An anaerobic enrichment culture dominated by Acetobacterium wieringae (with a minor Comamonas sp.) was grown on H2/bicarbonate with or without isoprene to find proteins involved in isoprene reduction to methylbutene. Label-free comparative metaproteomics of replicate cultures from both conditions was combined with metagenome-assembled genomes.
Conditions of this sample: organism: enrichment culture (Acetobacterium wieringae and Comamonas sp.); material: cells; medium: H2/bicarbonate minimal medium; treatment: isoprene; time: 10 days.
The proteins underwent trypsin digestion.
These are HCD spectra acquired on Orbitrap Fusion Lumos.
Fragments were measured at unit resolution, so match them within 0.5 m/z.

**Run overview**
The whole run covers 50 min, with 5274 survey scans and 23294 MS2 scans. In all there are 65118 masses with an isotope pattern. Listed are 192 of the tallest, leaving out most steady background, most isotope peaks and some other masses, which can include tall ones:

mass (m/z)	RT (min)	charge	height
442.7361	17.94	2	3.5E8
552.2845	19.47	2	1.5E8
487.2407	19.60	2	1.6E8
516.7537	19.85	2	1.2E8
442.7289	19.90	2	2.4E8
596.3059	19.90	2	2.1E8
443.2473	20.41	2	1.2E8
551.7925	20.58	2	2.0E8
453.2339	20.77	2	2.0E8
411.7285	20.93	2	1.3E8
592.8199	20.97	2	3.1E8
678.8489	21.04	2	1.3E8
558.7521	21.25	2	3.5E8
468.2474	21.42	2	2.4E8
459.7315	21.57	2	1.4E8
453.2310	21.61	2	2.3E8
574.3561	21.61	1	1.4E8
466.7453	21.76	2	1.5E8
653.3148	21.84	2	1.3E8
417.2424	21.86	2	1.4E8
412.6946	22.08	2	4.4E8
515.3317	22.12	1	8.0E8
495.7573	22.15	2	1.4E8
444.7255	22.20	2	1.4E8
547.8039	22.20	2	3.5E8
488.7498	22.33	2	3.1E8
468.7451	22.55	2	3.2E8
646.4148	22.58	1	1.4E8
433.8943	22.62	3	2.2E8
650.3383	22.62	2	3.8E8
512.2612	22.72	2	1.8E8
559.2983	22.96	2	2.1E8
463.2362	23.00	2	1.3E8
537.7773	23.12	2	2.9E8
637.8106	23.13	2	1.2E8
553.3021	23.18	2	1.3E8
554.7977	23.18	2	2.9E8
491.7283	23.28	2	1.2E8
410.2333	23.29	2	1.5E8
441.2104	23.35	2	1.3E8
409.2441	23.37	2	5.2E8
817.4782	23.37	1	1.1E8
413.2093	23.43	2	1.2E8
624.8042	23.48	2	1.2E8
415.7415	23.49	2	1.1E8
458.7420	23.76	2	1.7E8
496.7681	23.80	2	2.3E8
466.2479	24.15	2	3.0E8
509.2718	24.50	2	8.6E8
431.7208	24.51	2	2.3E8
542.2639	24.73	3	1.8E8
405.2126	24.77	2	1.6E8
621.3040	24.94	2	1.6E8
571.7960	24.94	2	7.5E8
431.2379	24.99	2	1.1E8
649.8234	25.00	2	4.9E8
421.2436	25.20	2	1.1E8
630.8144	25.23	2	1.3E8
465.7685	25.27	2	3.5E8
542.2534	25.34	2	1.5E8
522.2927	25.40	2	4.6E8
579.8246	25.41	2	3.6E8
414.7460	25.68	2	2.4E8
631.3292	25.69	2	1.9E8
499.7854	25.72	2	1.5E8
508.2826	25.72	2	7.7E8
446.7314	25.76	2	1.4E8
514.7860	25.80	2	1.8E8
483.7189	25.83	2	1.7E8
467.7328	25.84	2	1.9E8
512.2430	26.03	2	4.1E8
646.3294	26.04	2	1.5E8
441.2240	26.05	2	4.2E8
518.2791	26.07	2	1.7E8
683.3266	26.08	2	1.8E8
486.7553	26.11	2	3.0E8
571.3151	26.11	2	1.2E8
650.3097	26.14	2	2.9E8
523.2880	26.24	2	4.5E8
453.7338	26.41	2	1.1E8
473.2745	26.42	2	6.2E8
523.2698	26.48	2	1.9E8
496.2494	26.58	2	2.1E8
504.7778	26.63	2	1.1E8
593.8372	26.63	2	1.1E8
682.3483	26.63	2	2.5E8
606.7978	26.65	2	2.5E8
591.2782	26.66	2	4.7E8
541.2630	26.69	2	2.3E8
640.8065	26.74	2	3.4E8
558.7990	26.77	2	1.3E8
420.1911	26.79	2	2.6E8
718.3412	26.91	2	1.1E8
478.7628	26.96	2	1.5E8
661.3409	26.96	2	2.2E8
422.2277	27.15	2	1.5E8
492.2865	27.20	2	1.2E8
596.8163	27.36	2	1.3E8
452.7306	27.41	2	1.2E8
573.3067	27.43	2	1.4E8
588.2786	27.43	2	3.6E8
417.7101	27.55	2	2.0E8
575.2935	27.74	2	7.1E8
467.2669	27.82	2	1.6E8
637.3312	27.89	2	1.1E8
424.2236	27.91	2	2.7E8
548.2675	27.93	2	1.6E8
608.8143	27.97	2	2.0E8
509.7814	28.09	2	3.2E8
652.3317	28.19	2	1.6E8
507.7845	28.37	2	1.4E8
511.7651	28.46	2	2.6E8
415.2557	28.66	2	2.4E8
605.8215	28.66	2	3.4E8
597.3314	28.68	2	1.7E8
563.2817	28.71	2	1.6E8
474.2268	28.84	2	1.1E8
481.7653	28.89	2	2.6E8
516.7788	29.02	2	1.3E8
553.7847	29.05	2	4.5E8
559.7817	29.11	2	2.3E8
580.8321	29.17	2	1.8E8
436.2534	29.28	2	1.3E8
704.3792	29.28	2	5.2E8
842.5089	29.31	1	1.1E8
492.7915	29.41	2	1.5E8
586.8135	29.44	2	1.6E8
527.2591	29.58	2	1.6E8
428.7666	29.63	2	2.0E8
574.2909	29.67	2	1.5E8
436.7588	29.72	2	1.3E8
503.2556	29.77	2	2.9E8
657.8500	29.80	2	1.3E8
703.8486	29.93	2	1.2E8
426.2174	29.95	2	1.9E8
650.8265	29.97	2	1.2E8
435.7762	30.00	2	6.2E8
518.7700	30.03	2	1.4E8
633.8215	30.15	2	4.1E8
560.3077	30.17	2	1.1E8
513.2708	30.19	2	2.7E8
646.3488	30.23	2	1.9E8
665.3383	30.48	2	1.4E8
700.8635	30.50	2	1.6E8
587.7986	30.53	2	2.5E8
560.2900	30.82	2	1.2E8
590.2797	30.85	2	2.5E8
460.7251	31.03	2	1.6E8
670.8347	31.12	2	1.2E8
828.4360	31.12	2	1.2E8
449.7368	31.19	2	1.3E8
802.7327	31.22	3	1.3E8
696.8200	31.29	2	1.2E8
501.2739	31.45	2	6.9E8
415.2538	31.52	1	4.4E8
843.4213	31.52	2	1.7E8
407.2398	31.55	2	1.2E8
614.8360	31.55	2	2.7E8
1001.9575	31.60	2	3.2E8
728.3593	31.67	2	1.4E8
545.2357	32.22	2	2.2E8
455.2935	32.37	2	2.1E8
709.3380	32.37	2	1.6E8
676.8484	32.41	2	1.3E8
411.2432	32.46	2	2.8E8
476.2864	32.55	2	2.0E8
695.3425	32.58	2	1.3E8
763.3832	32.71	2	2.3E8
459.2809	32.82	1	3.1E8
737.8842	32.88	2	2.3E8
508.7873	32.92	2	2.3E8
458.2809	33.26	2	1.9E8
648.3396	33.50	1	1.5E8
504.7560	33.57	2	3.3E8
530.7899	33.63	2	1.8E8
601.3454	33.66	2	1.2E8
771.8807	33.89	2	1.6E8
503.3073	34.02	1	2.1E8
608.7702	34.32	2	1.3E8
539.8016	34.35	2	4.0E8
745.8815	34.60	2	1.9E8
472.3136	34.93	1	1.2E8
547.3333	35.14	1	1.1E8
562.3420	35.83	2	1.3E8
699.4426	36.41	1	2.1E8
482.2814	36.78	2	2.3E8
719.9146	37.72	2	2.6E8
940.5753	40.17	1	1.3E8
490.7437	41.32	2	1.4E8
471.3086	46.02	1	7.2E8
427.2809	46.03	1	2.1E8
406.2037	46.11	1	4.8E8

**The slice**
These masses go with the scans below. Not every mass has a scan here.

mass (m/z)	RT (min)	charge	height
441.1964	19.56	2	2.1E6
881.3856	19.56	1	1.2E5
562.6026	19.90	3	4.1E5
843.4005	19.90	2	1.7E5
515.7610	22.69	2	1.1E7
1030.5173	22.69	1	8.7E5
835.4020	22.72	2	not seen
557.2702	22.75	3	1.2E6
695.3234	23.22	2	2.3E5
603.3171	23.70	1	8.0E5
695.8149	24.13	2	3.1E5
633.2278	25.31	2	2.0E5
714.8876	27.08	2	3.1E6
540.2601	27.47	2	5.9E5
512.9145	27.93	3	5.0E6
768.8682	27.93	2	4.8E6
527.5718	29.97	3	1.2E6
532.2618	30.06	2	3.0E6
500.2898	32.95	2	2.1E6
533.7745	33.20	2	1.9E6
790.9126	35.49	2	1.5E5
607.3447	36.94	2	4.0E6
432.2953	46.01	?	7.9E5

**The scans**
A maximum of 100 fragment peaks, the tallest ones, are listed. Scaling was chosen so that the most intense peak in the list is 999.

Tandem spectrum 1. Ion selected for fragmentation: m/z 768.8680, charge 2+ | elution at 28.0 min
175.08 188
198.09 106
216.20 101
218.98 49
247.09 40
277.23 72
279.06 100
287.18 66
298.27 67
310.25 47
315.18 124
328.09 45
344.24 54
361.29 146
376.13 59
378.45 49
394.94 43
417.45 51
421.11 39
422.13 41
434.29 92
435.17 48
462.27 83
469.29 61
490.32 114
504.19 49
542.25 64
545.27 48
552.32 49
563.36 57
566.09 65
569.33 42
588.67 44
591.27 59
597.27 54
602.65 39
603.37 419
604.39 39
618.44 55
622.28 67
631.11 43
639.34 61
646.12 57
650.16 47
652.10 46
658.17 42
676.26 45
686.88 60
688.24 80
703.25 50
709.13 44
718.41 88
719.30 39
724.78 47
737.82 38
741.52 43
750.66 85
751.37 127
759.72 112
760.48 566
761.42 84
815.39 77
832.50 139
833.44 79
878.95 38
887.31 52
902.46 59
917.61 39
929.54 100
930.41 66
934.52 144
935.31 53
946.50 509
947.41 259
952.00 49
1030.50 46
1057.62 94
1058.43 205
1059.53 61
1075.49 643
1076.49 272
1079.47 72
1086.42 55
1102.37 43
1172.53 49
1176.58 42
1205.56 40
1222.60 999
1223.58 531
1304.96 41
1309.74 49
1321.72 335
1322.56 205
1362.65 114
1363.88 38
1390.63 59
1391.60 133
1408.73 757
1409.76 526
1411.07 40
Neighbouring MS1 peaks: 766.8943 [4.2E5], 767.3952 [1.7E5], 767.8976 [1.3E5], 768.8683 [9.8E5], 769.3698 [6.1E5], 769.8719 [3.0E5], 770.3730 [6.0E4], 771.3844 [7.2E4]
Interpreted peaks: 175.08 -> y_1; 361.29 -> y_3; 490.32 -> y_4; 603.37 -> y_5; 718.41 -> y_6; 832.50 -> y_7; 946.50 -> y_8; 1075.49 -> y_9; 1222.60 -> y_10; 1321.72 -> y_11; 1408.73 -> y_12; 216.20 -> b_2; 315.18 -> b_3; 462.27 -> b_4; 934.52 -> b_8; 1176.58 -> b_10; 1362.65 -> b_12; 344.24 -> y_3-NH3; 815.39 -> y_7-NH3; 929.54 -> y_8-NH3; 1057.62 -> y_9-H2O; 1058.43 -> y_9-NH3; 1205.56 -> y_10-NH3; 1390.63 -> y_12-H2O; 1391.60 -> y_12-NH3; 198.09 -> b_2-H2O; 298.27 -> b_3-NH3; 1030.50 -> b_9-NH3; 434.29 -> a_4; 563.36 -> a_5; 759.72 -> p-H2O++; 604.39 -> y_5 isotope; 719.30 -> y_6 isotope; 833.44 -> y_7 isotope; 930.41 -> y_8-NH3 isotope; 947.41 -> y_8 isotope; 1059.53 -> y_9-NH3 isotope; 1076.49 -> y_9 isotope; 1223.58 -> y_10 isotope; 1322.56 -> y_11 isotope; 1409.76 -> y_12 isotope
First choice: KSVFENNDLEADR
Match confidence: 99%
Close rivals: none found

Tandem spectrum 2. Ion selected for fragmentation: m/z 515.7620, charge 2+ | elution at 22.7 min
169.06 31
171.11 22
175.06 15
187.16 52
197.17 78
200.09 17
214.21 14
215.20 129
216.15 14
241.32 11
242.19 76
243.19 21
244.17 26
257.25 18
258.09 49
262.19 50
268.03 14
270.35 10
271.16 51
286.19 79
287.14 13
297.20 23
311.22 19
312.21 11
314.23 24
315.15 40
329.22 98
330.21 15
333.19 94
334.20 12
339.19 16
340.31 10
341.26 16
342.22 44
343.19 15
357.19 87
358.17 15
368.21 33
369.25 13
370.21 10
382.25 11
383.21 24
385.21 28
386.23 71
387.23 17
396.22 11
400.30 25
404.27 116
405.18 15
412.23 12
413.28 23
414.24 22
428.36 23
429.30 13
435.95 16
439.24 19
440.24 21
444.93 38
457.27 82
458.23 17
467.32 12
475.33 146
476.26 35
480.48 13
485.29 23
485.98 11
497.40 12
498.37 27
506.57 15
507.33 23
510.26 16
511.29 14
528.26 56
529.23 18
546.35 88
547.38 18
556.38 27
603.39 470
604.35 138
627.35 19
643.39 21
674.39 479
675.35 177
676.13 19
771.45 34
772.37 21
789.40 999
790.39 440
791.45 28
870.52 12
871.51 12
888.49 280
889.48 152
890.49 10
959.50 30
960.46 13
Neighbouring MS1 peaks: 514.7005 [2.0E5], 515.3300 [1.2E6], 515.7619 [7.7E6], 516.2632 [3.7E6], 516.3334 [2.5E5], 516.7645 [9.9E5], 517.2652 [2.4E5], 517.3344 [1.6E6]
Interpreted peaks: 262.19 -> y_2; 333.19 -> y_3; 404.27 -> y_4; 475.33 -> y_5; 546.35 -> y_6; 603.39 -> y_7; 674.39 -> y_8; 789.40 -> y_9; 888.49 -> y_10; 444.93 -> y_10++; 959.50 -> y_11; 242.19 -> b_3; 357.19 -> b_4; 428.36 -> b_5; 485.29 -> b_6; 556.38 -> b_7; 244.17 -> y_2-H2O; 315.15 -> y_3-H2O; 771.45 -> y_9-H2O; 329.22 -> a_4; 400.30 -> a_5; 457.27 -> y_5-H2O or a_6; 358.17 -> b_4 isotope; 405.18 -> y_4 isotope; 476.26 -> y_5 isotope; 547.38 -> y_6 isotope; 604.35 -> y_7 isotope; 675.35 -> y_8 isotope; 790.39 -> y_9 isotope; 889.48 -> y_10 isotope; 960.46 -> y_11 isotope
First choice: AAVDAGAAAADK
Match confidence: 99%
Close rivals: none found

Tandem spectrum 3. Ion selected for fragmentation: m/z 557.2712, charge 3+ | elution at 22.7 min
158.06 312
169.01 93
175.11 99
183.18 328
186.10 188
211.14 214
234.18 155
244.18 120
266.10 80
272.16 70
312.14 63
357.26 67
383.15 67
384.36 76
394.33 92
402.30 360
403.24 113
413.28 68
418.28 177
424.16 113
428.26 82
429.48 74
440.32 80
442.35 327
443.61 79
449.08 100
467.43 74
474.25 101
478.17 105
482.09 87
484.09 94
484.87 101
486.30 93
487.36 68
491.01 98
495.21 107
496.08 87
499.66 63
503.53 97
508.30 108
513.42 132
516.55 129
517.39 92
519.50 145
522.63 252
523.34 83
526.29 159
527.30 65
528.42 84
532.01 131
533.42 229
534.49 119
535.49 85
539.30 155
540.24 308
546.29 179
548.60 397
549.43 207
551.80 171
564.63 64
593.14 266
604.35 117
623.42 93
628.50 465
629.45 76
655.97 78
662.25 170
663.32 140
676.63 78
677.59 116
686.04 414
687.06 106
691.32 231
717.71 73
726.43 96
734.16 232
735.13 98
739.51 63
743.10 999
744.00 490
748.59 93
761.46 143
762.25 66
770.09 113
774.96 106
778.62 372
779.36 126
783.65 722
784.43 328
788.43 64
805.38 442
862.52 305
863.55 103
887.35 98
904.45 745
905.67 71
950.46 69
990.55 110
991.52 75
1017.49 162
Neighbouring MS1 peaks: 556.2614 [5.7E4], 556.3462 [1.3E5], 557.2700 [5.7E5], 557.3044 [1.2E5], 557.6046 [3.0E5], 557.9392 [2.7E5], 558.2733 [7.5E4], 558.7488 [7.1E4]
Interpreted peaks: 234.18 -> y_2; 402.30 -> y_4; 533.42 -> y_5; 761.46 -> y_7; 862.52 -> y_8; 990.55 -> y_9; 564.63 -> y_10++; 593.14 -> y_11++; 628.50 -> y_12++; 686.04 -> y_13++; 743.10 -> y_14++; 778.62 -> y_15++; 186.10 -> b_2; 486.30 -> b_5; 384.36 -> y_4-H2O; 526.29 -> b_6-NH3; 158.06 -> a_2; 662.25 -> y_6 or b_7-H2O; 403.24 -> y_4 isotope; 527.30 -> b_6-NH3 isotope; 863.55 -> y_8 isotope
First choice: NANDAGHKTVEMPASK
Match confidence: 99%
Close rivals: none found

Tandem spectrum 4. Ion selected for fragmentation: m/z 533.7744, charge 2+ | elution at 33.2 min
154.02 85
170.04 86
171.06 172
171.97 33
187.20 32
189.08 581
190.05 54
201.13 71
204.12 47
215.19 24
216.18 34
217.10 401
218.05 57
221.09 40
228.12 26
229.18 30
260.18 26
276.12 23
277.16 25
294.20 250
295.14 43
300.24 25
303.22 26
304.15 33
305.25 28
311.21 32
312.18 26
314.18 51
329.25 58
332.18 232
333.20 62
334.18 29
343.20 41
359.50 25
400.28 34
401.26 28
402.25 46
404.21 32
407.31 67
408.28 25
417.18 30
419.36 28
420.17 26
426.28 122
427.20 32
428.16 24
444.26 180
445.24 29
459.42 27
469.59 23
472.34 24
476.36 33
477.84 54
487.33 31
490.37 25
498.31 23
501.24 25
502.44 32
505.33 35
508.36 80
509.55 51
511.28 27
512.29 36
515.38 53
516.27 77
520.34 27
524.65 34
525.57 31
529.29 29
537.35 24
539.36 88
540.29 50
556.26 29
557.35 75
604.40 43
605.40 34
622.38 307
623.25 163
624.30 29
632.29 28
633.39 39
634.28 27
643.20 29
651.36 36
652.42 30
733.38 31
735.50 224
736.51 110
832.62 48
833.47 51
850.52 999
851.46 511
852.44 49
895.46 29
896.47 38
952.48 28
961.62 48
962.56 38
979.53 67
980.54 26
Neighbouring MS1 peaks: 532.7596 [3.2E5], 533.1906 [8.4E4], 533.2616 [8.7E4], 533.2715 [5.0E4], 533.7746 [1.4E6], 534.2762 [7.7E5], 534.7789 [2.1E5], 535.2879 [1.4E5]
Interpreted peaks: 294.20 -> y_2; 407.31 -> y_3; 508.36 -> y_4; 622.38 -> y_5; 735.50 -> y_6; 850.52 -> y_7; 979.53 -> y_8; 217.10 -> b_2; 332.18 -> b_3; 277.16 -> y_2-NH3; 604.40 -> y_5-H2O; 833.47 -> y_7-NH3; 314.18 -> b_3-H2O; 189.08 -> a_2; 304.15 -> a_3; 408.28 -> y_3 isotope; 623.25 -> y_5 isotope; 736.51 -> y_6 isotope; 851.46 -> y_7 isotope; 980.54 -> y_8 isotope
First choice: SEDINTIFK
Match confidence: 99%
Close rivals: none found

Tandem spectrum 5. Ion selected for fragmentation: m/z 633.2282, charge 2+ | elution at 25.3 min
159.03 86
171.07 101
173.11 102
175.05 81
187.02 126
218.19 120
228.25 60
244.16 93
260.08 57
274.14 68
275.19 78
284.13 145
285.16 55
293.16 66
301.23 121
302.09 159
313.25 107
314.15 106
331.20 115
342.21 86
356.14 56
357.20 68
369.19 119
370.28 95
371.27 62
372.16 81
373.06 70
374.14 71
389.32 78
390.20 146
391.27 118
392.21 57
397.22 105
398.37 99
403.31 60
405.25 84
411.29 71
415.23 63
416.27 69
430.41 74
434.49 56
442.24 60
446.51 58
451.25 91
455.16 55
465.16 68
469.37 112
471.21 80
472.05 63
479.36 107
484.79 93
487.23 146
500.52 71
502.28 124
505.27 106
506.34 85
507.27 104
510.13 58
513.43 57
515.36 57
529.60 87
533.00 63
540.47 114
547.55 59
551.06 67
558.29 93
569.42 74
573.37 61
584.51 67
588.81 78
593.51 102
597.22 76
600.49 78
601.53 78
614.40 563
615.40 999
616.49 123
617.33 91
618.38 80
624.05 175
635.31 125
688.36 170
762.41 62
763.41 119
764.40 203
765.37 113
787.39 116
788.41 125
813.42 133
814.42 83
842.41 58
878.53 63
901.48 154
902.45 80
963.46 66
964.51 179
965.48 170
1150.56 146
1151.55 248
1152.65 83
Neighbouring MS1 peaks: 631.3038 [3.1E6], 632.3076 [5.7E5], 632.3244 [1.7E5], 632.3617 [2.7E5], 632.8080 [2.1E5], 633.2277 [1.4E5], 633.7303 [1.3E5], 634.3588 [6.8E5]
Interpreted peaks: no ion series assigned
First choice: unassigned

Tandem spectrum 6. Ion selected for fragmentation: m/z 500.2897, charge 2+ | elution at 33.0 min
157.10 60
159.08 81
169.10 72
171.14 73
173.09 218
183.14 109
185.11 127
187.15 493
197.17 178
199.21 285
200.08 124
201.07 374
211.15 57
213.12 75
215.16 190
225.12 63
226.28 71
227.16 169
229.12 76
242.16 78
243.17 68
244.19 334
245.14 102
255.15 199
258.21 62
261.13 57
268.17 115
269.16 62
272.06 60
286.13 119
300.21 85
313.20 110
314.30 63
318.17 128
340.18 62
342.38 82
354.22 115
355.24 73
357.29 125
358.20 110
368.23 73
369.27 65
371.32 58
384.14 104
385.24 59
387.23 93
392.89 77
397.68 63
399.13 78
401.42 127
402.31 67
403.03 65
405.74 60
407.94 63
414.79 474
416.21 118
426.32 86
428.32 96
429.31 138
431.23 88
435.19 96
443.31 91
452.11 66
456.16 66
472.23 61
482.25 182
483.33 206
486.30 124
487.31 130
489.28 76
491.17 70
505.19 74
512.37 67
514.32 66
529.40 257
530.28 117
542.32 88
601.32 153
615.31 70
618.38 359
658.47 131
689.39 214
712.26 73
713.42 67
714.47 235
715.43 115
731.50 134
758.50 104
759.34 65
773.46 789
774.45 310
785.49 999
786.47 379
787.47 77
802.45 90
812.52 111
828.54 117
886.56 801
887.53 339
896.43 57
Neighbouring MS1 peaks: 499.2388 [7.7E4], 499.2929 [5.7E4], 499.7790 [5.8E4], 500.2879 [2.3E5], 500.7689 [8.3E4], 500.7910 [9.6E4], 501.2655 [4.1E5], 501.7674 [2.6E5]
Interpreted peaks: 244.19 -> y_2; 357.29 -> y_3; 486.30 -> y_4; 601.32 -> y_5; 714.47 -> y_6; 785.49 -> y_7; 886.56 -> y_8; 215.16 -> b_2; 286.13 -> b_3; 514.32 -> b_5; 226.28 -> y_2-H2O; 227.16 -> y_2-NH3; 197.17 -> b_2-H2O; 268.17 -> b_3-H2O; 187.15 -> a_2; 258.21 -> a_3; 371.32 -> a_4; 715.43 -> y_6 isotope; 786.47 -> y_7 isotope; 887.53 -> y_8 isotope
First choice: ITALDELPK
Match confidence: 99%
Close rivals: none found

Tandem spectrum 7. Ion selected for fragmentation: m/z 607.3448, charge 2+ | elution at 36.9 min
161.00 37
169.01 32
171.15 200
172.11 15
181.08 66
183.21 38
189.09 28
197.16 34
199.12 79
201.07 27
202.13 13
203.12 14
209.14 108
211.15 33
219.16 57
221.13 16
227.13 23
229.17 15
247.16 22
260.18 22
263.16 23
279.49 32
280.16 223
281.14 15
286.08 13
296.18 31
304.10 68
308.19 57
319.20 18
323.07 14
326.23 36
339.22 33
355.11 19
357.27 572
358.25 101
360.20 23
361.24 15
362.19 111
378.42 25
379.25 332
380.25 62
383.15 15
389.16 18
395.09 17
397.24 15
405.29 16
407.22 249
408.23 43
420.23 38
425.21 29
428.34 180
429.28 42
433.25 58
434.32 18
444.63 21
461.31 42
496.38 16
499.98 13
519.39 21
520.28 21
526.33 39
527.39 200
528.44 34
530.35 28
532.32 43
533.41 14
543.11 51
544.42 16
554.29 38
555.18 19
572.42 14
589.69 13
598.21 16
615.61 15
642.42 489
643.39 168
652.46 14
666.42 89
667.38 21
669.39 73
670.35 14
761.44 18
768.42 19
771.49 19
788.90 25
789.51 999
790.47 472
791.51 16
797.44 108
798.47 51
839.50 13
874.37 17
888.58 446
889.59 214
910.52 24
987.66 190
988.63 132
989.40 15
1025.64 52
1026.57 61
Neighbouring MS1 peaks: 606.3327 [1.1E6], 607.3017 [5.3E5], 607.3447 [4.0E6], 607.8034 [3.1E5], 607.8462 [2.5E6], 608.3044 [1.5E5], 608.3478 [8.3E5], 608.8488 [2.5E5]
Interpreted peaks: 260.18 -> y_2; 357.27 -> y_3; 428.34 -> y_4; 527.39 -> y_5; 642.42 -> y_6; 789.51 -> y_7; 888.58 -> y_8; 987.66 -> y_9; 227.13 -> b_2; 326.23 -> b_3; 425.21 -> b_4; 339.22 -> y_3-H2O; 209.14 -> b_2-H2O; 308.19 -> b_3-H2O; 407.22 -> b_4-H2O; 554.29 -> b_5-H2O; 669.39 -> b_6-H2O; 199.12 -> a_2; 358.25 -> y_3 isotope; 408.23 -> b_4-H2O isotope; 429.28 -> y_4 isotope; 528.44 -> y_5 isotope; 643.39 -> y_6 isotope; 670.35 -> b_6-H2O isotope; 790.47 -> y_7 isotope; 889.59 -> y_8 isotope; 988.63 -> y_9 isotope
First choice: EPVVFDVAPLK
Match confidence: 50%
Close rivals: EPVVFDVAPIK (confidence 50%)
Mass alone cannot separate the I and L versions.

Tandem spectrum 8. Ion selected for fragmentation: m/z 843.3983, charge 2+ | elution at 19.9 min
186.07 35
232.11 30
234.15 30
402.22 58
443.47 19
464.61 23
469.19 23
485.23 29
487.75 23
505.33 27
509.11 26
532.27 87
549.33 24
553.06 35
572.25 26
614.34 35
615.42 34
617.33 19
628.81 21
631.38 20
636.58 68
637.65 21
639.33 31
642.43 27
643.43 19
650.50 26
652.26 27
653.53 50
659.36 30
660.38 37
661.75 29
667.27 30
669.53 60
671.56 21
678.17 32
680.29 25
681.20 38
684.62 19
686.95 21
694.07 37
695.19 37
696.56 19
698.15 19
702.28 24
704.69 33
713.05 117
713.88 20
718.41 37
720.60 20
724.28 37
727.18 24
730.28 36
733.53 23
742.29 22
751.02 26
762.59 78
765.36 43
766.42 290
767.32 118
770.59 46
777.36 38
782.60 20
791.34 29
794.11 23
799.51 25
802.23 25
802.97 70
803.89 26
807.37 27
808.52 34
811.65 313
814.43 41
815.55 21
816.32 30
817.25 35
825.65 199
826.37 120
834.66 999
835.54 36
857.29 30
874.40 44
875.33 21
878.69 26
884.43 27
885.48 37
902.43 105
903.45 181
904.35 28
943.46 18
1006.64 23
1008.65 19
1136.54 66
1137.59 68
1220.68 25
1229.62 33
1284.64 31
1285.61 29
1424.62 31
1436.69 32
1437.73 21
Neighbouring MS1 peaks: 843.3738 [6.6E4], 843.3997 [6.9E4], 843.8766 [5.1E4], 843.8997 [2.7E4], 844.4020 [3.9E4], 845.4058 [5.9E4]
Relative to scan 3, this peptide measures about 15.99 Da heavier. Shared peaks include scan 3's b_2, y_2 and y_4. Shifted by that mass: scan 3's y_5 to 549.33, y_7 to 777.36, y_9 to 1006.64.
Interpreted peaks: 234.15 -> y_2; 402.22 -> y_4; 549.33 -> y_5; 678.17 -> y_6; 777.36 -> y_7; 1006.64 -> y_9; 186.07 -> b_2; 680.29 -> b_7; 808.52 -> b_8; 1137.59 -> b_11; 1284.64 -> b_12; 532.27 -> y_5-NH3; 660.38 -> y_6-H2O; 469.19 -> b_5-NH3; 791.34 -> b_8-NH3; 652.26 -> a_7; 834.66 -> p-H2O++; 1285.61 -> b_12 isotope
First choice: NANDAGHKTVEM(+15.99)PASK
Match confidence: 99%
Close rivals: none found

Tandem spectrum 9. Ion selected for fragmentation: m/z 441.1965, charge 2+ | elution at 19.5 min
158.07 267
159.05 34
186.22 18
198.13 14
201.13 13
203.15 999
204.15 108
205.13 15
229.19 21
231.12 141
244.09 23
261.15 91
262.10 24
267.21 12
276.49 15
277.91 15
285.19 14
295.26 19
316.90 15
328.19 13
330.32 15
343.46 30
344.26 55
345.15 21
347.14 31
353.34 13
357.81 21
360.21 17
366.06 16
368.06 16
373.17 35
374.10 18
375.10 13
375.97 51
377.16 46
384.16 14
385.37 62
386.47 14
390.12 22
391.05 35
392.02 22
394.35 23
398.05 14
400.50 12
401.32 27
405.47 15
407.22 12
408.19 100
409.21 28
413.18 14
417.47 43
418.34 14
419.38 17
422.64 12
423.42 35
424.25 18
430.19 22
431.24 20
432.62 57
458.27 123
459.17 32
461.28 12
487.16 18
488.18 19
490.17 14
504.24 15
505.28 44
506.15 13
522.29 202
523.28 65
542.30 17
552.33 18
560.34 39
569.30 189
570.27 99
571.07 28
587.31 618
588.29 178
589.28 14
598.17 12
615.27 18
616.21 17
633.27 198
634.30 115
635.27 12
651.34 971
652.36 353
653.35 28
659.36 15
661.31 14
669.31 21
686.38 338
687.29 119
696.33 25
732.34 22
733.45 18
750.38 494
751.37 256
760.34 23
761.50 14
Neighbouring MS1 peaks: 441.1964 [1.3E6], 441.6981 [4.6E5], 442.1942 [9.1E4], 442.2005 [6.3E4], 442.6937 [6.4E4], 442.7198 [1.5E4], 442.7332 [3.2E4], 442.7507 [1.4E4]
Interpreted peaks: 204.15 -> y_2; 261.15 -> y_3; 408.19 -> y_4; 522.29 -> y_5; 651.34 -> y_6; 750.38 -> y_7; 231.12 -> b_2; 505.28 -> y_5-NH3; 633.27 -> y_6-H2O; 732.34 -> y_7-H2O; 203.15 -> a_2; 409.21 -> y_4 isotope; 506.15 -> y_5-NH3 isotope; 523.28 -> y_5 isotope; 652.36 -> y_6 isotope; 751.37 -> y_7 isotope
First choice: MVENM(+15.99)GGK
Match confidence: 99%
Close rivals: none found

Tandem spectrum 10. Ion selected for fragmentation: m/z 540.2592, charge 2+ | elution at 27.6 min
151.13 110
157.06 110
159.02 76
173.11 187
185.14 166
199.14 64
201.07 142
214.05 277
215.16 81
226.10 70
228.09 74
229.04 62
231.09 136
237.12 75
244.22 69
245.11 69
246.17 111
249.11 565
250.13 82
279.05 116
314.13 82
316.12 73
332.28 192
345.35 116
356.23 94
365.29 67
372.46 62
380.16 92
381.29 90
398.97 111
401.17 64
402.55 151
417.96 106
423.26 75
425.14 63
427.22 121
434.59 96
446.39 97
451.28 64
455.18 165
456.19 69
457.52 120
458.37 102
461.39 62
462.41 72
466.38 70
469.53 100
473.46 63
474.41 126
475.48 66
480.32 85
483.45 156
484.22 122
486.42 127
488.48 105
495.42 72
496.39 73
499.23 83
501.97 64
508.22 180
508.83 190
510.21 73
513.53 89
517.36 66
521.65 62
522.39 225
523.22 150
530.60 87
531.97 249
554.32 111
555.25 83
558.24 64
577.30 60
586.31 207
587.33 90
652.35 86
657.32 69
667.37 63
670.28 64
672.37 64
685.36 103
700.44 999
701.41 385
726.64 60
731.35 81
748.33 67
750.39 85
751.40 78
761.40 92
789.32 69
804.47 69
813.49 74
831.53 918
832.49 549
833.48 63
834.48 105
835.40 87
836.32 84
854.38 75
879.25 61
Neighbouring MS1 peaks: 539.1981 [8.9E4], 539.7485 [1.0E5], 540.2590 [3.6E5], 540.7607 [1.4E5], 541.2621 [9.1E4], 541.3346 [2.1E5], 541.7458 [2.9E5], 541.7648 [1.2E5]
Interpreted peaks: 246.17 -> y_2; 345.35 -> y_3; 474.41 -> y_4; 700.44 -> y_6; 831.53 -> y_7; 249.11 -> b_2; 380.16 -> b_3; 834.48 -> b_7; 813.49 -> y_7-H2O; 231.09 -> b_2-H2O; 701.41 -> y_6 isotope; 832.49 -> y_7 isotope
First choice: TM(+15.99)MPEEVVK
Match confidence: 98%
Close rivals: none found

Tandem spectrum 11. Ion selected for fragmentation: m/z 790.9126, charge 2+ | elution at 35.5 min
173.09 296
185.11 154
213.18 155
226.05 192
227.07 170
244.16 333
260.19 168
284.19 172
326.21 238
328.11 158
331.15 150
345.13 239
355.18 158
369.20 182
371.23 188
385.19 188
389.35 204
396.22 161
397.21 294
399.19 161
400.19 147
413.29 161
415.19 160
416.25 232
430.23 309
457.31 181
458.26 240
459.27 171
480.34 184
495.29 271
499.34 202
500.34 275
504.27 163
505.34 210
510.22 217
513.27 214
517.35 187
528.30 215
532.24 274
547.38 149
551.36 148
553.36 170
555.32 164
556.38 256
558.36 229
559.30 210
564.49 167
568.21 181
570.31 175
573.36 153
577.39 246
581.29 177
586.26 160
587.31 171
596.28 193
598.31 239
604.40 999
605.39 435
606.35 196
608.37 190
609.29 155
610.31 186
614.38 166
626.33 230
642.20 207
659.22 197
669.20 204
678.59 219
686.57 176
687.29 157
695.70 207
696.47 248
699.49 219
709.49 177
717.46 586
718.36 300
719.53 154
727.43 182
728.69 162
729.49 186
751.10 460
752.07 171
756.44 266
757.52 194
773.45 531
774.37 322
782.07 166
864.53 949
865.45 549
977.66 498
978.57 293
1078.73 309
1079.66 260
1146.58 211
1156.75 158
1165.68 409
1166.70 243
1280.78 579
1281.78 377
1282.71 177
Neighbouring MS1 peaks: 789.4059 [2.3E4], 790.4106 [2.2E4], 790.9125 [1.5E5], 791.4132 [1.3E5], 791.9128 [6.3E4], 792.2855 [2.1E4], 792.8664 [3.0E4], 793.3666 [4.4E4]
Interpreted peaks: 260.19 -> y_2; 389.35 -> y_3; 517.35 -> y_4; 604.40 -> y_5; 864.53 -> y_7; 977.66 -> y_8; 1078.73 -> y_9; 1165.68 -> y_10; 1280.78 -> y_11; 173.09 -> b_2; 416.25 -> b_4; 499.34 -> y_4-H2O; 500.34 -> y_4-NH3; 284.19 -> b_3-NH3; 399.19 -> b_4-NH3; 586.26 -> b_6-H2O; 587.31 -> b_6-NH3; 699.49 -> y_6-H2O or b_7-H2O; 717.46 -> y_6 or b_7; 782.07 -> p-H2O++; 605.39 -> y_5 isotope; 865.45 -> y_7 isotope; 978.57 -> y_8 isotope; 1079.66 -> y_9 isotope; 1166.70 -> y_10 isotope; 1281.78 -> y_11 isotope
First choice: TAQDSTLFISQELK
Match confidence: 99%
Close rivals: none found

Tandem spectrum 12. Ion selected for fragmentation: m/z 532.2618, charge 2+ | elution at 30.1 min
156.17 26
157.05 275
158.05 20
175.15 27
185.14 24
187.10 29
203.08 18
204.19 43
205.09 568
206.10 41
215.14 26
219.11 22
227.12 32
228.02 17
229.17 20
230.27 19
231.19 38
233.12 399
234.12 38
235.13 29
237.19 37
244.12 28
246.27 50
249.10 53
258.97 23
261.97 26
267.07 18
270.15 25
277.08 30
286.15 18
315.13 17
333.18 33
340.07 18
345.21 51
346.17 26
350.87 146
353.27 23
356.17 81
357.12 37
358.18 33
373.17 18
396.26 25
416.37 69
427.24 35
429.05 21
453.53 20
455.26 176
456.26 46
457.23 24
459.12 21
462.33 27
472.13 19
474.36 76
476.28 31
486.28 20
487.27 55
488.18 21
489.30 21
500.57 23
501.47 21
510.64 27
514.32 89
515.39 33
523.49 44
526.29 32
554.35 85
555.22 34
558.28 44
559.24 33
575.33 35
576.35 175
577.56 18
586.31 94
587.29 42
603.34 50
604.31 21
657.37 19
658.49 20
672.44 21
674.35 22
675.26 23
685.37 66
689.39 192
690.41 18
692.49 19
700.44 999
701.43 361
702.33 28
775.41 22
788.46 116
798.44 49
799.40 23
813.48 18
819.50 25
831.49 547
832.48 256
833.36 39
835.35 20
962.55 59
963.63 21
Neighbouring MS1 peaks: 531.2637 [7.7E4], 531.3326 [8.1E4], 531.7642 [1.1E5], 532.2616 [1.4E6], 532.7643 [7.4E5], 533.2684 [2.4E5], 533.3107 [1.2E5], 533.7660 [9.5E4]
Against scan 10, the neutral mass is about 15.99 Da lighter. Recurring here: scan 10's y_2, y_3, y_4, y_6 and y_7. Moved by the same mass: scan 10's b_2 to 233.12.
Interpreted peaks: 246.27 -> y_2; 345.21 -> y_3; 474.36 -> y_4; 603.34 -> y_5; 700.44 -> y_6; 350.87 -> y_6++; 831.49 -> y_7; 962.55 -> y_8; 233.12 -> b_2; 586.31 -> y_5-NH3; 215.14 -> b_2-H2O; 205.09 -> a_2; 587.29 -> y_5-NH3 isotope; 604.31 -> y_5 isotope; 701.43 -> y_6 isotope; 832.48 -> y_7 isotope; 963.63 -> y_8 isotope
First choice: TMMPEEVVK
Match confidence: 99%
Close rivals: none found

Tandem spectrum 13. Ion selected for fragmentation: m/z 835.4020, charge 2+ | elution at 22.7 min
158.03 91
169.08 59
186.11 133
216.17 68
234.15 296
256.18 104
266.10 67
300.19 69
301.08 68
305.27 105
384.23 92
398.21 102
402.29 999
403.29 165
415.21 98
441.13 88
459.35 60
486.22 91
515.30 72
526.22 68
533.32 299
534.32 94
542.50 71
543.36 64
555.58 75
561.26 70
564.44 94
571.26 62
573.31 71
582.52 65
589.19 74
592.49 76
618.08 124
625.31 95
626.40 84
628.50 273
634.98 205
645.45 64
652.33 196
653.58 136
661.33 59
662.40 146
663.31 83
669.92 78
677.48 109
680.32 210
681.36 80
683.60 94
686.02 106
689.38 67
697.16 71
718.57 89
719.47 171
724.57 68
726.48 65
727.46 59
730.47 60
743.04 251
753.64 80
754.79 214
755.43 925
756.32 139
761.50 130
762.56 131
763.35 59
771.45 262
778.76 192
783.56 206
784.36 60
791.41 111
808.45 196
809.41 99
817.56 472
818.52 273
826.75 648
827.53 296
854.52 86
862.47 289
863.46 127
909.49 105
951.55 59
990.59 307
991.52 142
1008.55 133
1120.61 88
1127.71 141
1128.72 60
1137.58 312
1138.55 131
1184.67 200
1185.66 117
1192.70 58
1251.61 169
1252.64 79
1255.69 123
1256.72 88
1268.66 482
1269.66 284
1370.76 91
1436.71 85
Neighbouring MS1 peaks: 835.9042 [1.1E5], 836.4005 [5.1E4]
The same neutral mass as scan 3, in a different charge state and at about the same time. Shared peaks include scan 3's y_5, y_7, y_8, y_9, y_10++, y_12++, y_13++ and y_14++.
Interpreted peaks: 234.15 -> y_2; 305.27 -> y_3; 402.29 -> y_4; 533.32 -> y_5; 662.40 -> y_6; 761.50 -> y_7; 862.47 -> y_8; 990.59 -> y_9; 1127.71 -> y_10; 564.44 -> y_10++; 1184.67 -> y_11; 1255.69 -> y_12; 628.50 -> y_12++; 1370.76 -> y_13; 686.02 -> y_13++; 743.04 -> y_14++; 186.11 -> b_2; 300.19 -> b_3; 415.21 -> b_4; 486.22 -> b_5; 680.32 -> b_7; 808.45 -> b_8; 909.49 -> b_9; 1008.55 -> b_10; 1137.58 -> b_11; 1268.66 -> b_12; 634.98 -> b_12++; 1436.71 -> b_14; 762.56 -> b_15++; 216.17 -> y_2-H2O; 384.23 -> y_4-H2O; 645.45 -> y_6-NH3; 169.08 -> b_2-NH3; 398.21 -> b_4-NH3; 526.22 -> b_6-NH3; 791.41 -> b_8-NH3; 1120.61 -> b_11-NH3; 1251.61 -> b_12-NH3; 652.33 -> a_7; 826.75 -> p-H2O++; 403.29 -> y_4 isotope; 534.32 -> y_5 isotope; 681.36 -> b_7 isotope; 809.41 -> b_8 isotope; 863.46 -> y_8 isotope; 1128.72 -> y_10 isotope; 1138.55 -> b_11 isotope; 1185.66 -> y_11 isotope; 1252.64 -> b_12-NH3 isotope; 1256.72 -> y_12 isotope; 1269.66 -> b_12 isotope
First choice: NANDAGHKTVEMPASK
Match confidence: 99%
Close rivals: none found

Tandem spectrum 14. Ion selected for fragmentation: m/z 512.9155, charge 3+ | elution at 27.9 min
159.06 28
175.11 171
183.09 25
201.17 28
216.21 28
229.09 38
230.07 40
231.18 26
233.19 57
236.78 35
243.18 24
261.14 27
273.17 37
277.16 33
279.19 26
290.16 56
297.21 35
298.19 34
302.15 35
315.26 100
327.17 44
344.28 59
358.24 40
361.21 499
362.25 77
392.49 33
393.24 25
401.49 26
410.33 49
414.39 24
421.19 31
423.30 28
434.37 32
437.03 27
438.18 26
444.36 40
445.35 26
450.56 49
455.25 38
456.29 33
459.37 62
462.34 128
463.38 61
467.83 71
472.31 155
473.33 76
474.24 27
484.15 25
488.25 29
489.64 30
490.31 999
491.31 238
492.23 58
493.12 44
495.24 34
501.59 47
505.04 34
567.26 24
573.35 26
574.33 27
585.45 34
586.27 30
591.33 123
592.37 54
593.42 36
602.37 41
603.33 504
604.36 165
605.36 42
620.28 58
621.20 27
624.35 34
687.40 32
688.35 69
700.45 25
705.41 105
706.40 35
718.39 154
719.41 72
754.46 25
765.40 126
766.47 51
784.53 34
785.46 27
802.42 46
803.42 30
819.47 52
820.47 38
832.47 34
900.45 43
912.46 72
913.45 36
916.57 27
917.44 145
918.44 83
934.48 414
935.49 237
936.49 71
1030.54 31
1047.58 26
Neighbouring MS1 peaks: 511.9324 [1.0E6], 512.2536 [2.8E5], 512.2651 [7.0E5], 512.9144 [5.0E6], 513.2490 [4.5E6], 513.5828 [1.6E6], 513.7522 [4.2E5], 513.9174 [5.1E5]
Same neutral mass as scan 1, at another charge and at about the same time. Shared peaks include that scan's b_4, b_8, y_1, y_3, y_4, y_5, y_6 and y_7.
Interpreted peaks: 175.11 -> y_1; 290.16 -> y_2; 361.21 -> y_3; 490.31 -> y_4; 603.33 -> y_5; 718.39 -> y_6; 832.47 -> y_7; 216.21 -> b_2; 315.26 -> b_3; 462.34 -> b_4; 591.33 -> b_5; 705.41 -> b_6; 819.47 -> b_7; 934.48 -> b_8; 1047.58 -> b_9; 472.31 -> y_4-H2O; 297.21 -> b_3-H2O; 573.35 -> b_5-H2O; 917.44 -> b_8-NH3; 362.25 -> y_3 isotope; 491.31 -> y_4 isotope; 592.37 -> b_5 isotope; 604.36 -> y_5 isotope; 706.40 -> b_6 isotope; 719.41 -> y_6 isotope; 918.44 -> b_8-NH3 isotope; 935.49 -> b_8 isotope
First choice: KSVFENNDLEADR
Match confidence: 99%
Close rivals: none found

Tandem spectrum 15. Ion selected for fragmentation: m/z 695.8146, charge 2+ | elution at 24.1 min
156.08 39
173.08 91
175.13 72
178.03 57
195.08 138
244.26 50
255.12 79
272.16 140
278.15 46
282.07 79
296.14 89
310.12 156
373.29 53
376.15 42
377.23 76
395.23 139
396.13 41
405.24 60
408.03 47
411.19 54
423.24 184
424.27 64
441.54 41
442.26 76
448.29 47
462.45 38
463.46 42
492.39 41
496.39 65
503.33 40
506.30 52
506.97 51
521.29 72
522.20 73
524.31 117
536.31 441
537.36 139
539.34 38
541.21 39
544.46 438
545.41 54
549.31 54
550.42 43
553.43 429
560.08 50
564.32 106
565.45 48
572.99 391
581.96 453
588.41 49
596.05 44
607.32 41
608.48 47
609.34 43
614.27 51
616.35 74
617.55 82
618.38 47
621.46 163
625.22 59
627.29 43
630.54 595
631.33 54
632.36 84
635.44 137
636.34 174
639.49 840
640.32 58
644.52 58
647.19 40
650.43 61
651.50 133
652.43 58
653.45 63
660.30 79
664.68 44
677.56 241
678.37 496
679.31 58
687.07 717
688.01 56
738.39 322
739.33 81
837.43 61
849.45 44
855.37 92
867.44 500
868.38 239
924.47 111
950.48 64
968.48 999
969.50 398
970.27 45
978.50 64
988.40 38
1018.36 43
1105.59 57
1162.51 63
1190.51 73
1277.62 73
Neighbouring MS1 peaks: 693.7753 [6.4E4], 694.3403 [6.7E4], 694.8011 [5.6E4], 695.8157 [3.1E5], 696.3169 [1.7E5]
Interpreted peaks: 175.13 -> y_1; 272.16 -> y_2; 373.29 -> y_3; 536.31 -> y_4; 651.50 -> y_5; 738.39 -> y_6; 867.44 -> y_7; 968.48 -> y_8; 1105.59 -> y_9; 553.43 -> y_9++; 1162.51 -> y_10; 581.96 -> y_10++; 1277.62 -> y_11; 639.49 -> y_11++; 423.24 -> b_4; 524.31 -> b_5; 653.45 -> b_6; 855.37 -> b_8; 1018.36 -> b_9; 849.45 -> y_7-H2O; 950.48 -> y_8-H2O; 544.46 -> y_9-H2O++; 572.99 -> y_10-H2O++; 405.24 -> b_4-H2O; 506.30 -> b_5-H2O; 635.44 -> b_6-H2O; 636.34 -> b_6-NH3; 837.43 -> b_8-H2O; 395.23 -> a_4; 687.07 -> p-H2O++; 424.27 -> b_4 isotope; 537.36 -> y_4 isotope; 652.43 -> y_5 isotope; 739.33 -> y_6 isotope; 868.38 -> y_7 isotope; 969.50 -> y_8 isotope
First choice: LN(+0.98)GHTESDYTPR
Match confidence: 99%
Close rivals: none found

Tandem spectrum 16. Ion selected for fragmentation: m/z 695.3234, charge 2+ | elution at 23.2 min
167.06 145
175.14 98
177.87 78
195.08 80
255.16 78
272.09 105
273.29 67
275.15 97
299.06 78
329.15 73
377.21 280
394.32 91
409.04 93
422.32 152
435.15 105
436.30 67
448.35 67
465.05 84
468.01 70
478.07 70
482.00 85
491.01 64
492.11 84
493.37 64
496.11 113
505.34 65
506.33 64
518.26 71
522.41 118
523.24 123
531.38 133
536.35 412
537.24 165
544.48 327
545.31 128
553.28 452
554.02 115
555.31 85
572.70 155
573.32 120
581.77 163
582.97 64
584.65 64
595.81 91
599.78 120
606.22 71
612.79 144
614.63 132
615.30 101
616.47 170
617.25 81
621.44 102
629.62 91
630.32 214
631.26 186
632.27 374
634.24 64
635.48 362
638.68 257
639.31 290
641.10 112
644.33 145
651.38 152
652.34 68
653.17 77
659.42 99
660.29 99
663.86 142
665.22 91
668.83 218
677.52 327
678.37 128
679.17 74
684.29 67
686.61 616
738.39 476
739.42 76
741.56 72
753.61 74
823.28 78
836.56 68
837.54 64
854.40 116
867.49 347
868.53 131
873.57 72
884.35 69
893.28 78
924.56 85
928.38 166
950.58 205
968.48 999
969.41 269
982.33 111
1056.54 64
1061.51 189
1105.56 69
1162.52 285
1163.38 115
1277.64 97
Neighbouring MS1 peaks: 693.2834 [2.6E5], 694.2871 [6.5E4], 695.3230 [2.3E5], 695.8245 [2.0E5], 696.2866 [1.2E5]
Relative to scan 15, this peptide measures about 0.98 Da lighter. Recurring here: that scan's y_5, y_6, y_7, y_8, y_9, y_9++, y_10 and y_10++.
Interpreted peaks: 175.14 -> y_1; 272.09 -> y_2; 536.35 -> y_4; 651.38 -> y_5; 738.39 -> y_6; 867.49 -> y_7; 968.48 -> y_8; 1105.56 -> y_9; 553.28 -> y_9++; 1162.52 -> y_10; 581.77 -> y_10++; 422.32 -> b_4; 523.24 -> b_5; 652.34 -> b_6; 739.42 -> b_7; 854.40 -> b_8; 255.16 -> y_2-NH3; 518.26 -> y_4-H2O; 544.48 -> y_9-H2O++; 505.34 -> b_5-H2O; 394.32 -> a_4; 686.61 -> p-H2O++; 537.24 -> y_4 isotope; 868.53 -> y_7 isotope; 969.41 -> y_8 isotope; 1163.38 -> y_10 isotope
First choice: LNGHTESDYTPR
Match confidence: 99%
Close rivals: none found

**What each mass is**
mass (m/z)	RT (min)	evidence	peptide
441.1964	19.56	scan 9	MVENM(+15.99)GGK
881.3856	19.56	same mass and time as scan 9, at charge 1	MVENM(+15.99)GGK
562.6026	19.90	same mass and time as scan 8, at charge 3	NANDAGHKTVEM(+15.99)PASK
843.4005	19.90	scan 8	NANDAGHKTVEM(+15.99)PASK
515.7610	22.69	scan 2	AAVDAGAAAADK
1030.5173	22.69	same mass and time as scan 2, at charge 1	AAVDAGAAAADK
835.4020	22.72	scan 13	NANDAGHKTVEMPASK
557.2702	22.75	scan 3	NANDAGHKTVEMPASK
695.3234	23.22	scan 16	LNGHTESDYTPR
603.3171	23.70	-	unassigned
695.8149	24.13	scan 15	LN(+0.98)GHTESDYTPR
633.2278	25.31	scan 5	unassigned
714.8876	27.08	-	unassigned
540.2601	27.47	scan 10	TM(+15.99)MPEEVVK
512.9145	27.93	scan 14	KSVFENNDLEADR
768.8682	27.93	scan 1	KSVFENNDLEADR
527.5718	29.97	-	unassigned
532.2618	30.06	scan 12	TMMPEEVVK
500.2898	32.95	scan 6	ITALDELPK
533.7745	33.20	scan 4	SEDINTIFK
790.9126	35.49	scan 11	TAQDSTLFISQELK
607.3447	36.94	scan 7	EPVVFDVAPLK (I or L uncertain)
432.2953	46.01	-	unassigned